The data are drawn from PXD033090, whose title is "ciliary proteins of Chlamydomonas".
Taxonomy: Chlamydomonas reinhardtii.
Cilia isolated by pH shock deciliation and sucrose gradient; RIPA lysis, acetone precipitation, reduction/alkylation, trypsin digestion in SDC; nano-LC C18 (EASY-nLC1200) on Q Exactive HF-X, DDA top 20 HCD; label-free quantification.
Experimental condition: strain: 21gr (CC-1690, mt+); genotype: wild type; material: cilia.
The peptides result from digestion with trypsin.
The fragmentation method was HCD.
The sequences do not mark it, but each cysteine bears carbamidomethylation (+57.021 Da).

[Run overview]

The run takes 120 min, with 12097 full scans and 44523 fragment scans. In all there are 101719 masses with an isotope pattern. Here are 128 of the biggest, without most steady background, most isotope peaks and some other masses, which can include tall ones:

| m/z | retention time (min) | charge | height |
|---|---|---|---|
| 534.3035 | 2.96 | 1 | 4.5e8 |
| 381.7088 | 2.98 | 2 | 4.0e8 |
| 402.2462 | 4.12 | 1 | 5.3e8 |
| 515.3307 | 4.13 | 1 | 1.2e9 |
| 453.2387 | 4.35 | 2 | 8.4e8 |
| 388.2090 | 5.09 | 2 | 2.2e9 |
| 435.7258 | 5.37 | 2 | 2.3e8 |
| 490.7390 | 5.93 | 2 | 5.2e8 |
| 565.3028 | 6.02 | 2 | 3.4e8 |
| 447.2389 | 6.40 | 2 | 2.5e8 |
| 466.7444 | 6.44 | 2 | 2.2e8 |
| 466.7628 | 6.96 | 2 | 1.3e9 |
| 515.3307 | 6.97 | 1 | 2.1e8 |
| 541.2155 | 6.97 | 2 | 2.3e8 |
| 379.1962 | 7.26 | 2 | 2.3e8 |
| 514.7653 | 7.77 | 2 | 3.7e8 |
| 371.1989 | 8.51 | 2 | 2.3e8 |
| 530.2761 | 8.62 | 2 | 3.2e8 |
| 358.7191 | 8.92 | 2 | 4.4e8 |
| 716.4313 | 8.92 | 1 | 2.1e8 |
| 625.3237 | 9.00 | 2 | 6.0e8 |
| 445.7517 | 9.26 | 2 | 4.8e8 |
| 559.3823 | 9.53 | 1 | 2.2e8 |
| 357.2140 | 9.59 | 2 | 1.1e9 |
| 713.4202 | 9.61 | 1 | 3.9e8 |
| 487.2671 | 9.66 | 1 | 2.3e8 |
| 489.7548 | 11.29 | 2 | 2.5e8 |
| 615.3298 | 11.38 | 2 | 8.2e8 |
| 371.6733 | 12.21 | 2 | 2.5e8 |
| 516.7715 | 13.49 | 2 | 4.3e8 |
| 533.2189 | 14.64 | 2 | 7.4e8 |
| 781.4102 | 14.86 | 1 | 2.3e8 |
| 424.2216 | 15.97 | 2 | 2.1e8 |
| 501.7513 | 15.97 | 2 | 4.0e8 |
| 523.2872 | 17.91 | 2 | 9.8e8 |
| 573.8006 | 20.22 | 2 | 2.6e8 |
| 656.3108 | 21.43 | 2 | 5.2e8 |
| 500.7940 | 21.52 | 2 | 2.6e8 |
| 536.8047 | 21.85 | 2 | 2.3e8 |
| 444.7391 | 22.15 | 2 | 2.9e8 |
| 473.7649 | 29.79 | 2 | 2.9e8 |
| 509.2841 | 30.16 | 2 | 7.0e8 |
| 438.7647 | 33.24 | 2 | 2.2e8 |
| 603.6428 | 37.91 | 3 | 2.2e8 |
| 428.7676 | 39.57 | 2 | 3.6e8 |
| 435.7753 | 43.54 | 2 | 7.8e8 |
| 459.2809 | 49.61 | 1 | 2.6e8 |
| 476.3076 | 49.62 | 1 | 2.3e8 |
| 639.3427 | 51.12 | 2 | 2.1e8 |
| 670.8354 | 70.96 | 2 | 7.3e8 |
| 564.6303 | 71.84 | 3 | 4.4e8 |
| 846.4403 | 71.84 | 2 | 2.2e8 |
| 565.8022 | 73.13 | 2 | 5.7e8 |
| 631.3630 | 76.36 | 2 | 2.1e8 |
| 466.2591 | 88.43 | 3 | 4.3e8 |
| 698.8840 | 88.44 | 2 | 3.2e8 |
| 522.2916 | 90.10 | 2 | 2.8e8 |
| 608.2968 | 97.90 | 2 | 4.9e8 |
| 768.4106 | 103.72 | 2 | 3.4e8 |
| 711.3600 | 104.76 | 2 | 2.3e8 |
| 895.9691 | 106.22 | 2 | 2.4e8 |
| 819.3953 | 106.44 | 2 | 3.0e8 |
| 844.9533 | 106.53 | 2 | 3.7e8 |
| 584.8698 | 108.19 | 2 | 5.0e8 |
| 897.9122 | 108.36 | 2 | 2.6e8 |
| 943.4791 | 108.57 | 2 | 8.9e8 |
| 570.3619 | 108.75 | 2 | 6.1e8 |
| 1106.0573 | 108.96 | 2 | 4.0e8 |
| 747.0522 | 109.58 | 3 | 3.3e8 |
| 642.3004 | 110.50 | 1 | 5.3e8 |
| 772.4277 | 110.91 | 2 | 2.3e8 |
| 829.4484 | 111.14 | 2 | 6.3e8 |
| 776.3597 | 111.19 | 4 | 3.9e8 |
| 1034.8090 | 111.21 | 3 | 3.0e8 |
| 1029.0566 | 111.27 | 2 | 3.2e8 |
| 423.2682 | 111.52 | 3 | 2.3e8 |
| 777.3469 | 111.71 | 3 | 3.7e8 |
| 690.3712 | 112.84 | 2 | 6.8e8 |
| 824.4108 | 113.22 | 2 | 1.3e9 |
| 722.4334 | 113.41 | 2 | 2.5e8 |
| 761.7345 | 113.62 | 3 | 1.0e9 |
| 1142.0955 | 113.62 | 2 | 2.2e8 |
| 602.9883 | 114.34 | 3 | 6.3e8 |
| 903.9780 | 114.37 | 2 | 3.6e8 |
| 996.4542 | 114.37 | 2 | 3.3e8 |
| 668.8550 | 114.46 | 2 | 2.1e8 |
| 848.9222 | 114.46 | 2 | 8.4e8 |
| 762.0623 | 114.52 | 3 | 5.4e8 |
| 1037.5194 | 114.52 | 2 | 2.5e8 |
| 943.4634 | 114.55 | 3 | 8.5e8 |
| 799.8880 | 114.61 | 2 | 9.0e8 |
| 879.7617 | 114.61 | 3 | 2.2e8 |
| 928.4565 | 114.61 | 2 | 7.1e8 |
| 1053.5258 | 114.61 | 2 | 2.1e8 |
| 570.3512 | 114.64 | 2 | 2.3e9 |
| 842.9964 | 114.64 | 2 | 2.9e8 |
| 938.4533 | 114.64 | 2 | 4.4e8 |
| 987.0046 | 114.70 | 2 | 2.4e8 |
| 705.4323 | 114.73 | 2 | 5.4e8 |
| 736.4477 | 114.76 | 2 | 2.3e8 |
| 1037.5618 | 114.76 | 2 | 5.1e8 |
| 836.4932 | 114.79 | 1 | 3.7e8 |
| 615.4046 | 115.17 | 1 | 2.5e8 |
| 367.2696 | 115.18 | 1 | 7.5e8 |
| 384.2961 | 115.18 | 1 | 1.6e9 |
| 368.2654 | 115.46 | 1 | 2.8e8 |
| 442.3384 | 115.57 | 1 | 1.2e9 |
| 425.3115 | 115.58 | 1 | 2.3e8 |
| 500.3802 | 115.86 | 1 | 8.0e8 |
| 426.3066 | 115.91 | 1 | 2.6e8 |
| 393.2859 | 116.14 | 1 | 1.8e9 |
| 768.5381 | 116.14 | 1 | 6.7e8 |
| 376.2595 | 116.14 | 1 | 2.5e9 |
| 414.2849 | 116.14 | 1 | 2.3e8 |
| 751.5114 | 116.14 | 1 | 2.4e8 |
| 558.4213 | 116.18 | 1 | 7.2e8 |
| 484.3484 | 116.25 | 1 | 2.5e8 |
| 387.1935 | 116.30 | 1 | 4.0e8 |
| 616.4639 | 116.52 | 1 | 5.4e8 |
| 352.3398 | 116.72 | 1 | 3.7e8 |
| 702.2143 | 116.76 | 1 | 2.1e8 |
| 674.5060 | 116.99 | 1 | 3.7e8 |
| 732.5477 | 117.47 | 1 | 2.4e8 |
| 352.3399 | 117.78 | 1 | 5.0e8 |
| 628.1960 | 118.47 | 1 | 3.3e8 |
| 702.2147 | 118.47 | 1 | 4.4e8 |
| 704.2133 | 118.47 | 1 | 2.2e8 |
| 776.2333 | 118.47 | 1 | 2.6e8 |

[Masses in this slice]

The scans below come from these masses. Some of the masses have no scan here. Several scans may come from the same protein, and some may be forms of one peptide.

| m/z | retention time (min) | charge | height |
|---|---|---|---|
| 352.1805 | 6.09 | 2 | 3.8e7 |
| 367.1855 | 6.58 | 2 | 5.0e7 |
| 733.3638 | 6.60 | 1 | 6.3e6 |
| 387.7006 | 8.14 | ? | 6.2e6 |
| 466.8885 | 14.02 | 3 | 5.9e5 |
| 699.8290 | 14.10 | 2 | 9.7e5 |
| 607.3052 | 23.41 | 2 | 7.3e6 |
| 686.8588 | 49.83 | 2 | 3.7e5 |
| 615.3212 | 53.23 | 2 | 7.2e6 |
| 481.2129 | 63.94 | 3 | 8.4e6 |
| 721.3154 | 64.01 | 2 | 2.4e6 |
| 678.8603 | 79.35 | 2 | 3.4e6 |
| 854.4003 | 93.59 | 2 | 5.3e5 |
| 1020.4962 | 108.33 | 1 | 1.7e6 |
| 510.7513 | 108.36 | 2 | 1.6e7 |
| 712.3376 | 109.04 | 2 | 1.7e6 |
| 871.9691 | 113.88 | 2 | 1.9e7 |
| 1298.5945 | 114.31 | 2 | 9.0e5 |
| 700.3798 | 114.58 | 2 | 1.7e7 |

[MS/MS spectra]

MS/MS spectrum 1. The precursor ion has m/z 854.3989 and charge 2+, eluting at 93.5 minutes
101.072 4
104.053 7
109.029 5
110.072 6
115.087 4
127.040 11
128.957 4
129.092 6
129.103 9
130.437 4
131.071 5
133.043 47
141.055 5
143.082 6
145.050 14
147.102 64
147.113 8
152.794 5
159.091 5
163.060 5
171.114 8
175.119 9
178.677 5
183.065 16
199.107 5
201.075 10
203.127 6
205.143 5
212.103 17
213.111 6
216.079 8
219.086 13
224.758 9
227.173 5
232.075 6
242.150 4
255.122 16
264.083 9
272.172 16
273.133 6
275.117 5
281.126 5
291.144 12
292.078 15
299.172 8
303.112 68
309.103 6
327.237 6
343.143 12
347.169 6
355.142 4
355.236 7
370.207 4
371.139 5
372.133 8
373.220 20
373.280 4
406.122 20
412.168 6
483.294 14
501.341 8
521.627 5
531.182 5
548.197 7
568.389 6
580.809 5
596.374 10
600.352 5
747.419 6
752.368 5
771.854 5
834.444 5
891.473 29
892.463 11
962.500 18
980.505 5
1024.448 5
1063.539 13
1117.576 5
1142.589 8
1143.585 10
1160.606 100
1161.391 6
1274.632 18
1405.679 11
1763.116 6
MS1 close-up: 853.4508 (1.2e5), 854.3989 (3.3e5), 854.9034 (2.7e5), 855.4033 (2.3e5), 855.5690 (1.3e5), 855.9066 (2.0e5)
Hits:
- AACMNPTAGSFNITPR (very high)
Labelled peaks:
104.05 → immonium M
115.09 → a(2)
133.04 → immonium C(cam)
143.08 → b(2)
175.12 → y(1)
272.17 → y(2)
275.12 → a(3)
303.11 → b(3)
343.14 → MNP internal
373.22 → y(3)
406.12 → CMN internal
548.20 → b(5)
580.81 → y(11)^2
600.35 → y(5)
747.42 → y(6)
834.44 → y(7)
891.47 → y(8)
962.50 → y(9)
1063.54 → y(10)
1142.59 → y(11)-H2O
1143.59 → y(11)-NH3
1160.61 → y(11)
1274.63 → y(12)
1405.68 → y(13)

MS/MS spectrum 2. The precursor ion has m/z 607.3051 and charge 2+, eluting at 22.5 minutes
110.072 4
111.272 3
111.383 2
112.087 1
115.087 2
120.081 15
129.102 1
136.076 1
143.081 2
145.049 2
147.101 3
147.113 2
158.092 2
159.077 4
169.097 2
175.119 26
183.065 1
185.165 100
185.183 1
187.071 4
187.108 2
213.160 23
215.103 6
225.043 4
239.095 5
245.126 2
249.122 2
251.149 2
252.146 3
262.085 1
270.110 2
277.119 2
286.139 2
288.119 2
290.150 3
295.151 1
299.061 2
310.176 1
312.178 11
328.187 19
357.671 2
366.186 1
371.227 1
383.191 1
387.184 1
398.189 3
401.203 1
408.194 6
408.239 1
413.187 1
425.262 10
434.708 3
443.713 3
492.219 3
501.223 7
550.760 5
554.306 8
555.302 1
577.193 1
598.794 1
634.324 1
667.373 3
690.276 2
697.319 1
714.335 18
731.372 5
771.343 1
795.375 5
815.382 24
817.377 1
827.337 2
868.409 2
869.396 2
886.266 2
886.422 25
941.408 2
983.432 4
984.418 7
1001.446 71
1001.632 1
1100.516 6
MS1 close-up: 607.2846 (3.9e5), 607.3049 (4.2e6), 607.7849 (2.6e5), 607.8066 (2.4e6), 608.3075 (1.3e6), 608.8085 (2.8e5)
Hits:
- LVDATCELHR (very high)
Labelled peaks:
110.07 → immonium H
112.09 → immonium R-NH3
158.09 → y(1)-NH3
159.08 → DA-CO internal
175.12 → y(1)
185.17 → a(2)
187.07 → DA internal
187.11 → VD-CO internal
213.16 → b(2)
215.10 → VD internal
251.15 → LH internal
262.09 → TC internal
270.11 → DAT-H2O internal
286.14 → VDA internal
288.12 → DAT internal
295.15 → y(2)-NH3
310.18 → b(3)-H2O
312.18 → y(2)
328.19 → b(3)
357.67 → y(5)^2
387.18 → VDAT internal
408.19 → y(6)^2
408.24 → y(3)-NH3
425.26 → y(3)
434.71 → y(7)-H2O^2
443.71 → y(7)^2
492.22 → y(8)-H2O^2
501.22 → y(8)^2
550.76 → y(9)^2
554.31 → y(4)
598.79 → parent-NH3^2
714.34 → y(5)
815.38 → y(6)
868.41 → y(7)-H2O
869.40 → y(7)-NH3
886.42 → y(7)
983.43 → y(8)-H2O
984.42 → y(8)-NH3
1001.45 → y(8)
1100.52 → y(9)

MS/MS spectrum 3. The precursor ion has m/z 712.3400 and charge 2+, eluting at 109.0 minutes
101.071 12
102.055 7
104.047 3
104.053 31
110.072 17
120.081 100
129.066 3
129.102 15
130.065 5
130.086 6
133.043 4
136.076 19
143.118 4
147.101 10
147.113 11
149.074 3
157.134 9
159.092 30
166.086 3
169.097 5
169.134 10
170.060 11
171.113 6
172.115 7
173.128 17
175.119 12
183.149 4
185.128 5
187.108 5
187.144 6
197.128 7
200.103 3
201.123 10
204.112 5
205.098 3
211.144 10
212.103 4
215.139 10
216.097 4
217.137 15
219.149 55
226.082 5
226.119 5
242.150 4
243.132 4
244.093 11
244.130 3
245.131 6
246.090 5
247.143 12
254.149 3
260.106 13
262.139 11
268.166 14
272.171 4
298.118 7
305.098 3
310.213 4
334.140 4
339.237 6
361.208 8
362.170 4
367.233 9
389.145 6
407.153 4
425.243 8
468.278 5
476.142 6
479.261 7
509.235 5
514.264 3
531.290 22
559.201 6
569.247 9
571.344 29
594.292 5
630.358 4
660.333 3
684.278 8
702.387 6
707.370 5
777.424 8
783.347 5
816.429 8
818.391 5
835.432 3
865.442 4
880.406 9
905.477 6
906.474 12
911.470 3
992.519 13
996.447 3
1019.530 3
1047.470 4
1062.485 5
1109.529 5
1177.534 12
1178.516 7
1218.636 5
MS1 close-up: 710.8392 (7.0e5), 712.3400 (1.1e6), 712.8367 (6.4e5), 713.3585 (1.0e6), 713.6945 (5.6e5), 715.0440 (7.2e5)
Hits:
- FVDDMNMPLVDK (high)
Labelled peaks:
104.05 → immonium M
120.08 → immonium F
129.10 → y(1)-H2O
130.09 → y(1)-NH3
147.11 → y(1)
219.15 → a(2)
244.13 → y(2)-H2O
247.14 → b(2)
262.14 → y(2)
310.21 → PLV internal
361.21 → y(3)
362.17 → b(3)
476.14 → DDMN internal
571.34 → y(5)
702.39 → y(6)
816.43 → y(7)
1062.49 → y(9)
1177.53 → y(10)

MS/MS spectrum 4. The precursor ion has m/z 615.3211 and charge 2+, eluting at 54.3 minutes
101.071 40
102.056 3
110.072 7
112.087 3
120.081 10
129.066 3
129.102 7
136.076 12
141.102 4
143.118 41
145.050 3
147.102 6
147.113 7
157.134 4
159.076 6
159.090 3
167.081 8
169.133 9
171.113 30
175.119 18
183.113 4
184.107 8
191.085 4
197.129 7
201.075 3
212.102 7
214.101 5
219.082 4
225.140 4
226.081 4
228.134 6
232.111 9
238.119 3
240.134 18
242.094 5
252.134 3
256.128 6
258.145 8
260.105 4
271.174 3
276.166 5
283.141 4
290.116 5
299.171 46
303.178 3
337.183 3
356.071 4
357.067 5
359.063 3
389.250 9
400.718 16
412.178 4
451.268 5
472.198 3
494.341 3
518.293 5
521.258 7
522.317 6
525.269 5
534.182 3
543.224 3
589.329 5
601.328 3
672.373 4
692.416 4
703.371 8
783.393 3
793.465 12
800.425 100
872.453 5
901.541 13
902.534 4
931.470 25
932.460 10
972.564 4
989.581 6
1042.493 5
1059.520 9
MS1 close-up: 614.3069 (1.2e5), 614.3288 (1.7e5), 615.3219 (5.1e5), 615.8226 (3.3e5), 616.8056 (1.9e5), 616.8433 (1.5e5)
Hits:
- AVQMPNAEITR (very high)
Labelled peaks:
101.07 → immonium Q
102.06 → immonium E
112.09 → immonium R-NH3
143.12 → a(2)
171.11 → b(2)
175.12 → y(1)
184.11 → PN-CO internal
212.10 → PN internal
228.13 → VQ internal
232.11 → QM-CO internal
260.11 → QM internal
271.17 → a(3)
276.17 → y(2)
283.14 → PNA internal
299.17 → b(3)
389.25 → y(3)
400.72 → y(7)^2
518.29 → y(4)
521.26 → y(9)-H2O^2
525.27 → PNAEI internal
589.33 → y(5)
703.37 → y(6)
783.39 → y(7)-NH3
800.43 → y(7)
931.47 → y(8)
1042.49 → y(9)-NH3
1059.52 → y(9)

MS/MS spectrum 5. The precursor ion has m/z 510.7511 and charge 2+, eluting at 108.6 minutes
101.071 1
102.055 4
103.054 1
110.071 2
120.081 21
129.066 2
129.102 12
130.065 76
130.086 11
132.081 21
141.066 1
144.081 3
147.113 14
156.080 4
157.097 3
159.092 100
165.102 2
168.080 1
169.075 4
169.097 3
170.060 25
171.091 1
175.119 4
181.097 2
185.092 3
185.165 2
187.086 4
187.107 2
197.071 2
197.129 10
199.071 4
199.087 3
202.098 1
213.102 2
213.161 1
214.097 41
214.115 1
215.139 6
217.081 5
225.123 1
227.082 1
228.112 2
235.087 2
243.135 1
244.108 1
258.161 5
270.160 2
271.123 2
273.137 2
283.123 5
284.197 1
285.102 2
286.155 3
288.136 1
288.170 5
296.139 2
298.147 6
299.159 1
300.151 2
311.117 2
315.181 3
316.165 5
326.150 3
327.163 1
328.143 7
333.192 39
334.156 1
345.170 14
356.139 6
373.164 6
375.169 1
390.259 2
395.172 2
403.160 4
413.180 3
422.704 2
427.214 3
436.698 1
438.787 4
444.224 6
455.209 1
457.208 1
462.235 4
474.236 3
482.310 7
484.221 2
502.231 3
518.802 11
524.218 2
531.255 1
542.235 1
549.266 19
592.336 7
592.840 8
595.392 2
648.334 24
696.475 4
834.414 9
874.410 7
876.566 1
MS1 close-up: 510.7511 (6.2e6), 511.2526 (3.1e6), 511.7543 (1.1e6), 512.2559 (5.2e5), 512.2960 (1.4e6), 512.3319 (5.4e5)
Hits:
- WWVSEWK (very high)
Labelled peaks:
102.06 → immonium E
129.10 → y(1)-H2O
130.09 → y(1)-NH3
147.11 → y(1)
159.09 → immonium W
315.18 → y(2)-H2O
316.17 → y(2)-NH3
333.19 → y(2)
345.17 → a(2)
373.16 → b(2)
403.16 → SEW internal
444.22 → y(3)-H2O
462.24 → y(3)
502.23 → WVSE internal
531.26 → y(4)-H2O
549.27 → y(4)
648.33 → y(5)
834.41 → y(6)

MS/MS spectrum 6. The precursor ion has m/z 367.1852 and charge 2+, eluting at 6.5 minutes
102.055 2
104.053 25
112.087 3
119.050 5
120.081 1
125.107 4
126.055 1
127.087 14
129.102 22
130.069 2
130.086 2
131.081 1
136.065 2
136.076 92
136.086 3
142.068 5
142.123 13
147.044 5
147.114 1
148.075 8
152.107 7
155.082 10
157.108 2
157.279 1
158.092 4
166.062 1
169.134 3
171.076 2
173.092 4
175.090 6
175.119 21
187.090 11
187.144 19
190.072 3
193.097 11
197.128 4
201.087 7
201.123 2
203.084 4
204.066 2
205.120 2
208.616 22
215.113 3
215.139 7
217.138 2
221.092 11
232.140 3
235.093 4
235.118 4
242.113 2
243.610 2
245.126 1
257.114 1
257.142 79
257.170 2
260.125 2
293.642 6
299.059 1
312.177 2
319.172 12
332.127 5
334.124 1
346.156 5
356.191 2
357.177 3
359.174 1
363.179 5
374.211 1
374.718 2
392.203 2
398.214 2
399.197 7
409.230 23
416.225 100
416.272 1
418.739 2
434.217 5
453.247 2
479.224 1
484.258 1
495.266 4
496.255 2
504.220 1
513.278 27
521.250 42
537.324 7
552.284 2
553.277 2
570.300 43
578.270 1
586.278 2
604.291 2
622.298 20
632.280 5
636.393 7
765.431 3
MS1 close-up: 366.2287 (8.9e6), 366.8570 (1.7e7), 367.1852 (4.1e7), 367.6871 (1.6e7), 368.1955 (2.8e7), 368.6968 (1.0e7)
Hits:
- YGPPGSR (very high)
Labelled peaks:
112.09 → immonium R-NH3
127.09 → GP-CO internal
136.08 → immonium Y
155.08 → GP internal
157.11 → y(1)-H2O
158.09 → y(1)-NH3
175.12 → y(1)
193.10 → a(2)
203.08 → b(2)-H2O
208.62 → y(4)^2
221.09 → b(2)
242.11 → PGS internal
245.13 → y(2)-NH3
257.14 → y(5)^2
319.17 → y(3)
398.21 → y(4)-H2O
399.20 → y(4)-NH3
416.23 → y(4)
495.27 → y(5)-H2O
496.26 → y(5)-NH3
513.28 → y(5)
552.28 → y(6)-H2O
553.28 → y(6)-NH3
570.30 → y(6)

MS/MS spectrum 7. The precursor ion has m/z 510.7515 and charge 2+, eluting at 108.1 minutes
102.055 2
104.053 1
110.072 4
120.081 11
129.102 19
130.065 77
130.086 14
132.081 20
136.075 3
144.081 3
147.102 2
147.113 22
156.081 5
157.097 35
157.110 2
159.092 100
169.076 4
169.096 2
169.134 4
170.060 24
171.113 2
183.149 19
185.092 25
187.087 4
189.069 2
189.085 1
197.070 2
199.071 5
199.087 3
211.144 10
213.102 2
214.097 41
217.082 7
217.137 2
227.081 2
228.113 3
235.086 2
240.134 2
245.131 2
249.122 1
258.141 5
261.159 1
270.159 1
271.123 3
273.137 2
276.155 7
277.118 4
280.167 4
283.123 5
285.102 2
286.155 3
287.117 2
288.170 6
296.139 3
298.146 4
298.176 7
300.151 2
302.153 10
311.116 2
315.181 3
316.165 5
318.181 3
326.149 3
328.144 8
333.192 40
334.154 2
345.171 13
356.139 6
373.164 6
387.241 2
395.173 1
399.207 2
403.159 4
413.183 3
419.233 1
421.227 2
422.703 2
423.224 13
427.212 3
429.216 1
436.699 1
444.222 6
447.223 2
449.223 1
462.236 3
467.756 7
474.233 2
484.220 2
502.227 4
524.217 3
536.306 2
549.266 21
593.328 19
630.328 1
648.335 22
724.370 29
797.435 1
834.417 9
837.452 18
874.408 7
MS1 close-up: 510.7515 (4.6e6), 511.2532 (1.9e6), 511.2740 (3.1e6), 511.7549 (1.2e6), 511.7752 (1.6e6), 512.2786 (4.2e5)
The same precursor as scan 5. Recurring here: that scan's b(2), y(1), y(2), y(3), y(4), y(5) and y(6).
Hits:
- WWVSEWK (very high)
Labelled peaks:
102.06 → immonium E
129.10 → y(1)-H2O
130.09 → y(1)-NH3
147.11 → y(1)
159.09 → immonium W
315.18 → y(2)-H2O
316.17 → y(2)-NH3
333.19 → y(2)
345.17 → a(2)
373.16 → b(2)
403.16 → SEW internal
444.22 → y(3)-H2O
462.24 → y(3)
502.23 → WVSE internal
549.27 → y(4)
630.33 → y(5)-H2O
648.34 → y(5)
834.42 → y(6)
Another precursor seems to contribute: SPLMGLFEK (2+), giving b(2) 185.09, y(2) 276.16, b(3) 298.18, y(3) 423.22, b(4) 429.22, y(4) 536.31, y(5) 593.33, y(6) 724.37, y(7) 837.45

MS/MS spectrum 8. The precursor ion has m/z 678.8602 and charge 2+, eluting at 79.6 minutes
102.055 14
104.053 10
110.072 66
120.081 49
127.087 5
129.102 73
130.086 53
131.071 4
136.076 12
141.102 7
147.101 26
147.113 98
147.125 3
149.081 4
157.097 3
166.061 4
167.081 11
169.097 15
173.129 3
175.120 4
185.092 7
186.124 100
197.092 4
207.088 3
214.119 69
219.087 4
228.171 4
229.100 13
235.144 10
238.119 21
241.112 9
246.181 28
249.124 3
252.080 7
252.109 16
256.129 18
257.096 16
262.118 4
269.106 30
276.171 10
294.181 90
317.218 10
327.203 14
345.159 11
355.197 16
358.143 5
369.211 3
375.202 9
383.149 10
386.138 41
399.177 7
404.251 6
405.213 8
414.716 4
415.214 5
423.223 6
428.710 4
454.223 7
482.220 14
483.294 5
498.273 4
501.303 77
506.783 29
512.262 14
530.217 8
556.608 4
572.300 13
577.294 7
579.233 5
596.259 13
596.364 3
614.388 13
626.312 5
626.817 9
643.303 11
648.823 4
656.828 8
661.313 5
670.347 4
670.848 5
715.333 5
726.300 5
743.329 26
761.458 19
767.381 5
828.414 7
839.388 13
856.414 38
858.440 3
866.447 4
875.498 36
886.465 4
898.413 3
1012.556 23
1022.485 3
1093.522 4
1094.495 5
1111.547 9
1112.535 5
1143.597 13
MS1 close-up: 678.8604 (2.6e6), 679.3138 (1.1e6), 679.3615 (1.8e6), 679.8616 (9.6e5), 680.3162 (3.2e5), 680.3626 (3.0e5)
Hits:
- NVMHNFLPSAVK (very high)
Labelled peaks:
104.05 → immonium M
110.07 → immonium H
120.08 → immonium F
129.10 → y(1)-H2O
130.09 → y(1)-NH3
147.11 → y(1)
157.10 → PS-CO internal
167.08 → PS-H2O internal
185.09 → PS internal
186.12 → a(2)
197.09 → b(2)-NH3
214.12 → b(2)
228.17 → y(2)-H2O
238.12 → PSA-H2O internal
241.11 → MH-CO internal
246.18 → y(2)
252.11 → HN internal
256.13 → PSA internal
262.12 → NF internal
269.11 → MH internal
317.22 → y(3)
345.16 → b(3)
355.20 → PSAV internal
369.21 → LPSA internal
375.20 → NFL internal
383.15 → MHN internal
399.18 → HNF internal
404.25 → y(4)
428.71 → b(7)^2
454.22 → a(4)
482.22 → b(4)
483.29 → y(5)-H2O
498.27 → y(9)-NH3^2
501.30 → y(5)
506.78 → y(9)^2
512.26 → HNFL internal
530.22 → MHNF internal
572.30 → y(10)^2
579.23 → b(5)-NH3
596.26 → b(5)
614.39 → y(6)
670.35 → parent-NH3^2
670.85 → parent-NH3^2+i
715.33 → a(6)
726.30 → b(6)-NH3
743.33 → b(6)
761.46 → y(7)
828.41 → a(7)
839.39 → b(7)-NH3
856.41 → b(7)
875.50 → y(8)
1012.56 → y(9)
1022.49 → b(9)-H2O
1093.52 → b(10)-H2O
1143.60 → y(10)

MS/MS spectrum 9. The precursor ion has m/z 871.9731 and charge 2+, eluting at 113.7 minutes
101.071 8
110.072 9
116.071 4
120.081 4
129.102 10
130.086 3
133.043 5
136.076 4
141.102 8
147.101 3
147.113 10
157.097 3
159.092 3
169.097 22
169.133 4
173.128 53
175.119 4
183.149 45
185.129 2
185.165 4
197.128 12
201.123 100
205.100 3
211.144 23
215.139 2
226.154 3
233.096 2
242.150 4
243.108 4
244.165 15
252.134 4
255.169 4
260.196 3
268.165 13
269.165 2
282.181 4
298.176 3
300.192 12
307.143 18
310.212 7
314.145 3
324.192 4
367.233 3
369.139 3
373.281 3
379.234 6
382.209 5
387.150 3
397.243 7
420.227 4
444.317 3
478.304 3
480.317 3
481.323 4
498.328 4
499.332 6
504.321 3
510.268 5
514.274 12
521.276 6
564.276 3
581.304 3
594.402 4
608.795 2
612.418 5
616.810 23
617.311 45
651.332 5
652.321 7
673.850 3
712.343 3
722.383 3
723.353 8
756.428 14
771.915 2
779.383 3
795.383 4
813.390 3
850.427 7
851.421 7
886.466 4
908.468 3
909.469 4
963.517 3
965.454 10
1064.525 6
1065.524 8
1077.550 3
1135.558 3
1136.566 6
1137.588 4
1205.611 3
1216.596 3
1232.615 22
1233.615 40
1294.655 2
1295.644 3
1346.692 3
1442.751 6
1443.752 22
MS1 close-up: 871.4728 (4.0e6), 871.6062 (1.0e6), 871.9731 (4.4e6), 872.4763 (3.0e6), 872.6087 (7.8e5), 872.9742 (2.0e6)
Hits:
- TVVPLPAVNQAMTICK with an M+1 precursor (very high)
Labelled peaks:
101.07 → immonium Q
129.10 → y(1)-H2O
130.09 → y(1)-NH3
133.04 → immonium C(cam)
147.11 → y(1)
173.13 → a(2)
201.12 → b(2)
268.17 → PAV internal
282.18 → b(3)-H2O
300.19 → b(3)
307.14 → y(2)
310.21 → VPL internal
314.15 → NQA internal
379.23 → b(4)-H2O
382.21 → PAVN internal
397.24 → b(4)
420.23 → y(3)
478.30 → PLPAV internal
510.27 → PAVNQ internal
521.28 → y(4)
581.30 → PAVNQA internal
616.81 → y(11)^2
617.31 → y(11)^2+i
652.32 → y(5)
723.35 → y(6)
965.45 → y(8)
1064.53 → y(9)
1065.52 → y(9)+i
1135.56 → y(10)
1136.57 → y(10)+i
1232.62 → y(11)
1233.62 → y(11)+i
1442.75 → y(13)
1443.75 → y(13)+i

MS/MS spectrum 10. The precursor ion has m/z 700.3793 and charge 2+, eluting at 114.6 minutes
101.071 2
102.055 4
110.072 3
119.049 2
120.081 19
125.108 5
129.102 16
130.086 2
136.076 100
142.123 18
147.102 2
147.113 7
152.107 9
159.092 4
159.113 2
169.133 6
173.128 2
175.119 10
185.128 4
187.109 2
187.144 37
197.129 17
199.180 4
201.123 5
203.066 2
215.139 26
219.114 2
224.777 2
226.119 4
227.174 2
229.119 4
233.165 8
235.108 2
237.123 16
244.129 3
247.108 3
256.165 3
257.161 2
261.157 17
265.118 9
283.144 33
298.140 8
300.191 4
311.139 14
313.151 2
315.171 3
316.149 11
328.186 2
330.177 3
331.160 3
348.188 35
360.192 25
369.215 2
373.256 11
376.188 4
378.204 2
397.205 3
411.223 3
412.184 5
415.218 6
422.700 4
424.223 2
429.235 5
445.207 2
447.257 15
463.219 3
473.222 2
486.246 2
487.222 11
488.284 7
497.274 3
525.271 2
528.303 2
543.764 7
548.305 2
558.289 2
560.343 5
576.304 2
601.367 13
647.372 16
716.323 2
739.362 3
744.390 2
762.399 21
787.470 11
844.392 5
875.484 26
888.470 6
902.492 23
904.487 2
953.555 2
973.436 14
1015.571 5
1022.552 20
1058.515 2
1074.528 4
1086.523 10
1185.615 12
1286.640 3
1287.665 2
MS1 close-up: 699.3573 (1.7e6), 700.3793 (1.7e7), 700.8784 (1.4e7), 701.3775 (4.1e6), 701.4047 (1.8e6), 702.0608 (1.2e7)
Hits:
- LTYFLDSLVSNK (very high)
Labelled peaks:
120.08 → immonium F
129.10 → y(1)-H2O
130.09 → y(1)-NH3
136.08 → immonium Y
147.11 → y(1)
159.11 → VS-CO internal
173.13 → SL-CO internal
187.11 → VS internal
187.14 → a(2)
197.13 → b(2)-H2O
201.12 → SL internal
203.07 → DS internal
215.14 → b(2)
229.12 → LD internal
237.12 → TY-CO internal
244.13 → y(2)-NH3
247.11 → TY-H2O internal
261.16 → y(2)
265.12 → TY internal
283.14 → YF-CO internal
298.14 → LDS-H2O internal
300.19 → SLV internal
311.14 → YF internal
316.15 → LDS internal
330.18 → y(3)-H2O
331.16 → y(3)-NH3
348.19 → y(3)
360.19 → b(3)-H2O
376.19 → FLD internal
378.20 → b(3)
412.18 → TYF internal
415.22 → DSLV internal
424.22 → YFL internal
429.24 → LDSL internal
447.26 → y(4)
463.22 → FLDS internal
497.27 → a(4)
525.27 → b(4)
560.34 → y(5)
647.37 → y(6)
744.39 → y(7)-H2O
762.40 → y(7)
875.48 → y(8)
1022.55 → y(9)
1185.62 → y(10)

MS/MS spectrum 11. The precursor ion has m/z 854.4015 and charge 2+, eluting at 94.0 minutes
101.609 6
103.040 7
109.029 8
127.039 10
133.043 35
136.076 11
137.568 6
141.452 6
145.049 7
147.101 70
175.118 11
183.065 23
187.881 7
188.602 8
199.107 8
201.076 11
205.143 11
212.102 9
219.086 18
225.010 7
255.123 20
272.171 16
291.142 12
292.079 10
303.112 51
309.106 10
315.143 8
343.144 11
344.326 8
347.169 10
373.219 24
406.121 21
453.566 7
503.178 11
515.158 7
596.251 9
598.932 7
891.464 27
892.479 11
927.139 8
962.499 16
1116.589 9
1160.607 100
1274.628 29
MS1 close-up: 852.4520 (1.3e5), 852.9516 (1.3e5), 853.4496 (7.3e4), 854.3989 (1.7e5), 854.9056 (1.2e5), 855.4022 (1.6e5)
Same precursor as scan 1. The peaks in common include scan 1's b(3), y(1), y(2), y(3), y(8), y(9), y(11) and y(12).
Hits:
- AACMNPTAGSFNITPR (very high)
Labelled peaks:
133.04 → immonium C(cam)
175.12 → y(1)
272.17 → y(2)
303.11 → b(3)
343.14 → MNP internal
373.22 → y(3)
406.12 → CMN internal
891.46 → y(8)
962.50 → y(9)
1160.61 → y(11)
1274.63 → y(12)

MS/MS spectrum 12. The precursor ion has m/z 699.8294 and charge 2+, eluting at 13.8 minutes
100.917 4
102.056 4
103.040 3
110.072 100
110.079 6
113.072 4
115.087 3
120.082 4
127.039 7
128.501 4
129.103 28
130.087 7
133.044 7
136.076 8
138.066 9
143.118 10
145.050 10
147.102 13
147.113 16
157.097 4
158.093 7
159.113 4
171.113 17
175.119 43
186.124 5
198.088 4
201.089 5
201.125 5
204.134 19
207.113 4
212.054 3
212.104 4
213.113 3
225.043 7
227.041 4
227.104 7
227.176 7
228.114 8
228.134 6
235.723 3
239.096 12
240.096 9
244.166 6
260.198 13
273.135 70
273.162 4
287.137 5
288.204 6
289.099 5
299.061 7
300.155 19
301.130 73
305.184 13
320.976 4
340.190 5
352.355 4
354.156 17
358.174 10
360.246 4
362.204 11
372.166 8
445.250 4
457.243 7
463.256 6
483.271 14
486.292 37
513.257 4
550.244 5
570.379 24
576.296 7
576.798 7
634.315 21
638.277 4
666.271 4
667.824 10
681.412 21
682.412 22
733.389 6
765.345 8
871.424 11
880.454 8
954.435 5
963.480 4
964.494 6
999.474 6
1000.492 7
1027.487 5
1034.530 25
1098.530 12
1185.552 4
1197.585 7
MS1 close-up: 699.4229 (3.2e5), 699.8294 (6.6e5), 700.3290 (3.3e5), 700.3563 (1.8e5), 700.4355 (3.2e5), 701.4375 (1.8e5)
Hits:
- HYAM(+15.99)FVGNTGTGK (very high)
Labelled peaks:
110.07 → immonium H
120.08 → immonium F
129.10 → y(1)-H2O
130.09 → y(1)-NH3
136.08 → immonium Y
147.11 → y(1)
157.10 → VG internal
186.12 → y(2)-H2O
204.13 → y(2)
273.14 → a(2)
301.13 → b(2)
305.18 → y(3)
354.16 → b(3)-H2O
362.20 → y(4)
372.17 → b(3)
463.26 → y(5)
634.32 → y(7)
638.28 → a(5)
666.27 → b(5)
667.82 → parent-CH4SO^2
733.39 → y(8)
765.35 → b(6)
880.45 → y(9)
1027.49 → y(10)
1034.53 → y(11)-CH4SO
1098.53 → y(11)
1197.59 → y(12)-CH4SO

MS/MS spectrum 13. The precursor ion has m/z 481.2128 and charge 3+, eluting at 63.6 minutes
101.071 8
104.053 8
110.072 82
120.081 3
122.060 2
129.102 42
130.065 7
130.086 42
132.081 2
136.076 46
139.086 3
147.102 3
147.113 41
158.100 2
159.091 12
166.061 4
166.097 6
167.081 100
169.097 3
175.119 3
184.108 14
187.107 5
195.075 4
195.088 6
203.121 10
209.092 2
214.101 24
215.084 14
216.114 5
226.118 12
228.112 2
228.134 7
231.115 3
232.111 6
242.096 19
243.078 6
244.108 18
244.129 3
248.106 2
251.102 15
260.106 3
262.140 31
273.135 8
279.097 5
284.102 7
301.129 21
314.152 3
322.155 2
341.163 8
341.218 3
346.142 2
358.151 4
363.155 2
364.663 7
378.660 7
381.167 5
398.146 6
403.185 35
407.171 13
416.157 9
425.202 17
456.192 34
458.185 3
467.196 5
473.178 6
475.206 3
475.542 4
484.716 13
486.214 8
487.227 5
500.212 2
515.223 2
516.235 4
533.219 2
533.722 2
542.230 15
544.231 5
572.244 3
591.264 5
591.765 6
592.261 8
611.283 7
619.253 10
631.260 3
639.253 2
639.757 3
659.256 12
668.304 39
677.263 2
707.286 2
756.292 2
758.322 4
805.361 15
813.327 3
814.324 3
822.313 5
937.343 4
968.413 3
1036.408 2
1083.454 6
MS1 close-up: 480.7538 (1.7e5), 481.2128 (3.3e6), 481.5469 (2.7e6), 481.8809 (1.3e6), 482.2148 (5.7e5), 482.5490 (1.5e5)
Hits:
- QMVDYHGWYDK (very high)
Labelled peaks:
101.07 → a(1)
104.05 → immonium M
110.07 → immonium H
129.10 → y(1)-H2O
130.09 → y(1)-NH3
136.08 → immonium Y
147.11 → y(1)
159.09 → immonium W
195.09 → HG internal
203.12 → MV-CO internal
216.11 → GW-CO internal
231.12 → MV internal
232.11 → a(2)
242.10 → b(2)-H2O
243.08 → b(2)-NH3
244.11 → GW internal
244.13 → y(2)-H2O
251.10 → DY-CO internal
260.11 → b(2)
262.14 → y(2)
273.14 → YH-CO internal
279.10 → DY internal
301.13 → YH internal
341.16 → b(3)-H2O
346.14 → MVD internal
358.15 → YHG internal
378.66 → b(6)-H2O^2
381.17 → HGW internal
403.19 → y(6)^2
407.17 → b(7)-H2O^2
416.16 → DYH internal
425.20 → y(3)
456.19 → b(4)-H2O
473.18 → DYHG internal
475.21 → parent-H2O^3
475.54 → parent-H2O^3+i
484.72 → y(7)^2
500.21 → b(8)-H2O^2
515.22 → VDYH internal
533.22 → y(8)-H2O^2
533.72 → y(8)-NH3^2
542.23 → y(8)^2
544.23 → YHGW internal
591.77 → y(9)^2
592.26 → y(9)^2+i
611.28 → y(4)
619.25 → b(5)-H2O
639.25 → b(10)-H2O^2
639.76 → b(10)-H2O^2+i
668.30 → y(5)
805.36 → y(6)
813.33 → b(7)-H2O
814.32 → b(7)-NH3
1083.45 → y(8)

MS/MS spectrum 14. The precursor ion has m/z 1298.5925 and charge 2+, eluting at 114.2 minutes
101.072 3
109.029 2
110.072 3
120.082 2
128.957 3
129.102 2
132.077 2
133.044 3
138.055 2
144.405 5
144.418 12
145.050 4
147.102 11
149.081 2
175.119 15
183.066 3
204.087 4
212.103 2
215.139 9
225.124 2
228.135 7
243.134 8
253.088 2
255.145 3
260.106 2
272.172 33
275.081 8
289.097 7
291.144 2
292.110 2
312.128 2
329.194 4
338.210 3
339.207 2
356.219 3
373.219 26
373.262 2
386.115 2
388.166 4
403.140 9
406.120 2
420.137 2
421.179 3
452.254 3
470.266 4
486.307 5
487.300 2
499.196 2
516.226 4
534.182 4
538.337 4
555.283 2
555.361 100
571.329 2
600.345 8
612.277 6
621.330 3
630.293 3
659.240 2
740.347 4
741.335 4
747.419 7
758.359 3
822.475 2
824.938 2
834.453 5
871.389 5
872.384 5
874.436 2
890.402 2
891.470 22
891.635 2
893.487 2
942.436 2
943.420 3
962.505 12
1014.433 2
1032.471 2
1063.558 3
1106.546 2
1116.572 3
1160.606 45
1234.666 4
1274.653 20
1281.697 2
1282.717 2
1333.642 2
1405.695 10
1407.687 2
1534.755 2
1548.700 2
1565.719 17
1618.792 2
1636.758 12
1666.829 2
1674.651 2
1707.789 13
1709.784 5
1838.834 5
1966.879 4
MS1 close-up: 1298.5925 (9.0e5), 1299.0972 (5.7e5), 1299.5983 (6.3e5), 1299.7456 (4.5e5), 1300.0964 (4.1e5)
Against scan 11, this peptide measures about 888.38 Da heavier. Recurring here: that scan's y(1), y(2), y(3), y(8), y(9), y(11) and y(12).
Hits:
- EIINCQMAACMNPTAGSFNITPR (very high)
Labelled peaks:
101.07 → immonium Q
120.08 → immonium F
133.04 → immonium C(cam)
175.12 → y(1)
212.10 → NP internal
215.14 → a(2)
225.12 → b(2)-H2O
228.14 → IN internal
243.13 → b(2)
255.15 → y(2)-NH3
260.11 → QM internal
272.17 → y(2)
275.08 → NC internal
289.10 → CQ internal
338.21 → b(3)-H2O
356.22 → b(3)
373.22 → y(3)
388.17 → INC internal
403.14 → NCQ internal
406.12 → CMN internal
420.14 → CQM internal
452.25 → b(4)-H2O
470.27 → b(4)
486.31 → y(4)
516.23 → INCQ internal
534.18 → NCQM internal
600.35 → y(5)
612.28 → b(5)-H2O
630.29 → b(5)
740.35 → b(6)-H2O
741.34 → b(6)-NH3
747.42 → y(6)
758.36 → b(6)
834.45 → y(7)
871.39 → b(7)-H2O
874.44 → y(8)-NH3
891.47 → y(8)
962.51 → y(9)
1014.43 → b(9)-NH3
1063.56 → y(10)
1160.61 → y(11)
1274.65 → y(12)
1405.70 → y(13)
1548.70 → y(14)-NH3
1565.72 → y(14)
1636.76 → y(15)
1707.79 → y(16)
1838.83 → y(17)
1966.88 → y(18)

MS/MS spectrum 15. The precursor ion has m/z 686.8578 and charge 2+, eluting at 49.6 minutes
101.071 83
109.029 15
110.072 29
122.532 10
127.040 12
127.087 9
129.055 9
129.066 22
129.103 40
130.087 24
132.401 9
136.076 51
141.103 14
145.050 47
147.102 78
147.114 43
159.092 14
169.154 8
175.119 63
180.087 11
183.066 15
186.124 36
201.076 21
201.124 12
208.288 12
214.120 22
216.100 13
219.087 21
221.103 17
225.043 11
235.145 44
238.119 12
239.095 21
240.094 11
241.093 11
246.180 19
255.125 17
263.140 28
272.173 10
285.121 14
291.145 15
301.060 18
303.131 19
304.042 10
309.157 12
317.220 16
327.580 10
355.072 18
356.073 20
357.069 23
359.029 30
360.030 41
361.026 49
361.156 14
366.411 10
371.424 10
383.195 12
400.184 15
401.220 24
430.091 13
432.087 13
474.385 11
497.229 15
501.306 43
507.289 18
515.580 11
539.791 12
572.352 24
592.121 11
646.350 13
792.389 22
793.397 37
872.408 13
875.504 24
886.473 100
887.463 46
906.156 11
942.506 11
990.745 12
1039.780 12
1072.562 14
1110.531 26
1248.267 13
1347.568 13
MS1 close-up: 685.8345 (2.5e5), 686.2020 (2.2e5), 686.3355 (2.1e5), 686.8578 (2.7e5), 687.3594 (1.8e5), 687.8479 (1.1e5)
Against scan 8, the neutral mass is about 16.00 Da heavier. Shared peaks include that scan's b(2), y(1), y(2), y(3), y(5) and y(8). Shifted by that mass: that scan's b(3) to 361.16, b(7) to 872.41.
Hits:
- NVM(+15.99)HNFLPSAVK (very high)
Labelled peaks:
110.07 → immonium H
129.10 → y(1)-H2O
130.09 → y(1)-NH3
147.11 → y(1)
186.12 → a(2)
214.12 → b(2)
246.18 → y(2)
317.22 → y(3)
361.16 → b(3)
501.31 → y(5)
872.41 → b(7)
875.50 → y(8)

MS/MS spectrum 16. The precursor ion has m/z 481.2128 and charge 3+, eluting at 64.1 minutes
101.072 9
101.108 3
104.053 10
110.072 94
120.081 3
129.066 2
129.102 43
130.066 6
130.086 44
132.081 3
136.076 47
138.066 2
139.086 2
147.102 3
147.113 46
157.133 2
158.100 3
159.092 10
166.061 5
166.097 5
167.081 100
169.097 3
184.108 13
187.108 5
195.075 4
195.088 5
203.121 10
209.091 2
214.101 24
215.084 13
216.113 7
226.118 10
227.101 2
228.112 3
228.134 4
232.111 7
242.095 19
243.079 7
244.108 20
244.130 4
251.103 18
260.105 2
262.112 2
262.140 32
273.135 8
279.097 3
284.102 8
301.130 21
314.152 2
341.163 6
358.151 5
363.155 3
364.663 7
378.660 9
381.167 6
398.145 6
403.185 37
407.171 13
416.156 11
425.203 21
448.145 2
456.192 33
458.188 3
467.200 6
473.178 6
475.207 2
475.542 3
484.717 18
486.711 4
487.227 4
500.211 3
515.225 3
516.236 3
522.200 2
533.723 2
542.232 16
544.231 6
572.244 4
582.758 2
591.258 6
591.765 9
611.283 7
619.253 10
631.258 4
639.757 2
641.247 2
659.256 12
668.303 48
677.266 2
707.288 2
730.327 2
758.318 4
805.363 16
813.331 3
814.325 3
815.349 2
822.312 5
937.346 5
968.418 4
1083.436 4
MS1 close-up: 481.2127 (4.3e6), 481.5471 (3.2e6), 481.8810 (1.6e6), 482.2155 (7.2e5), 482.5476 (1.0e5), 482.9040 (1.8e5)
The same precursor as scan 13. The peaks in common include that scan's y(3), y(4), y(5), y(6), y(6)^2, y(7)^2, y(8)^2 and y(9)^2.
Hits:
- QMVDYHGWYDK (very high)
Labelled peaks:
101.07 → a(1)
101.11 → immonium K
104.05 → immonium M
110.07 → immonium H
129.10 → y(1)-H2O
130.09 → y(1)-NH3
136.08 → immonium Y
147.11 → y(1)
159.09 → immonium W
195.09 → HG internal
216.11 → GW-CO internal
232.11 → a(2)
242.10 → b(2)-H2O
243.08 → b(2)-NH3
244.11 → GW internal
244.13 → y(2)-H2O
251.10 → DY-CO internal
260.11 → b(2)
262.14 → y(2)
273.14 → YH-CO internal
279.10 → DY internal
301.13 → YH internal
341.16 → b(3)-H2O
358.15 → YHG internal
378.66 → b(6)-H2O^2
381.17 → HGW internal
403.19 → y(6)^2
407.17 → b(7)-H2O^2
416.16 → DYH internal
425.20 → y(3)
456.19 → b(4)-H2O
473.18 → DYHG internal
475.21 → parent-H2O^3
475.54 → parent-H2O^3+i
484.72 → y(7)^2
500.21 → b(8)-H2O^2
515.23 → VDYH internal
522.20 → GWYD internal
542.23 → y(8)^2
544.23 → YHGW internal
582.76 → y(9)-H2O^2
591.77 → y(9)^2
611.28 → y(4)
619.25 → b(5)-H2O
668.30 → y(5)
805.36 → y(6)
813.33 → b(7)-H2O
814.33 → b(7)-NH3
968.42 → y(7)

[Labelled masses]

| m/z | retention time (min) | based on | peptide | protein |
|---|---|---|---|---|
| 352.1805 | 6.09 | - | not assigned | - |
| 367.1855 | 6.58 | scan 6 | YGPPGSR | ODA4 |
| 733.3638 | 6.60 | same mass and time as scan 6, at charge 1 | YGPPGSR | ODA4 |
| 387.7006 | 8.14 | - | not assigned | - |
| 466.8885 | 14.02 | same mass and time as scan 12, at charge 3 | HYAM(+15.99)FVGNTGTGK | ODA4 |
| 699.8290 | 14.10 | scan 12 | HYAM(+15.99)FVGNTGTGK | ODA4 |
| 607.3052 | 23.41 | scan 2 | LVDATCELHR | ODA4 |
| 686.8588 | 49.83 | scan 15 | NVM(+15.99)HNFLPSAVK | ODA4 |
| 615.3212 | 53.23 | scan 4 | AVQMPNAEITR | ODA4 |
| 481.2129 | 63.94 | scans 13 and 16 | QMVDYHGWYDK | ODA4 |
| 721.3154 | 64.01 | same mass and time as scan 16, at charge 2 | QMVDYHGWYDK | ODA4 |
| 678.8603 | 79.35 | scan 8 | NVMHNFLPSAVK | ODA4 |
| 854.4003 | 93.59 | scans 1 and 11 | AACMNPTAGSFNITPR | ODA4 |
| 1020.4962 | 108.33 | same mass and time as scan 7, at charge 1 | WWVSEWK | ODA4 |
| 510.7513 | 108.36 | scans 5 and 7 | WWVSEWK | ODA4 |
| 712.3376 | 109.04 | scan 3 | FVDDMNMPLVDK | ODA4 |
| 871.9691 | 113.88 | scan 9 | TVVPLPAVNQAMTICK with an M+1 precursor | ODA4 |
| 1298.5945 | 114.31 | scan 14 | EIINCQMAACMNPTAGSFNITPR | ODA4 |
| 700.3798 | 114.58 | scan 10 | LTYFLDSLVSNK | ODA4 |

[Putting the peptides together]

- Scans 1, 2, 3, 4, 5, 6, 7, 8, 9, 10, 11, 12, 13, 14, 15 and 16: 12 peptides of Dynein beta chain, flagellar outer arm (ODA4, Q39565). These scans cover residues 2386-2401, 2454-2460, 2512-2536, 2584-2590, 2595-2606, 2618-2628, 2635-2657, 2666-2676 and 2701-2722 of its 4568 residues.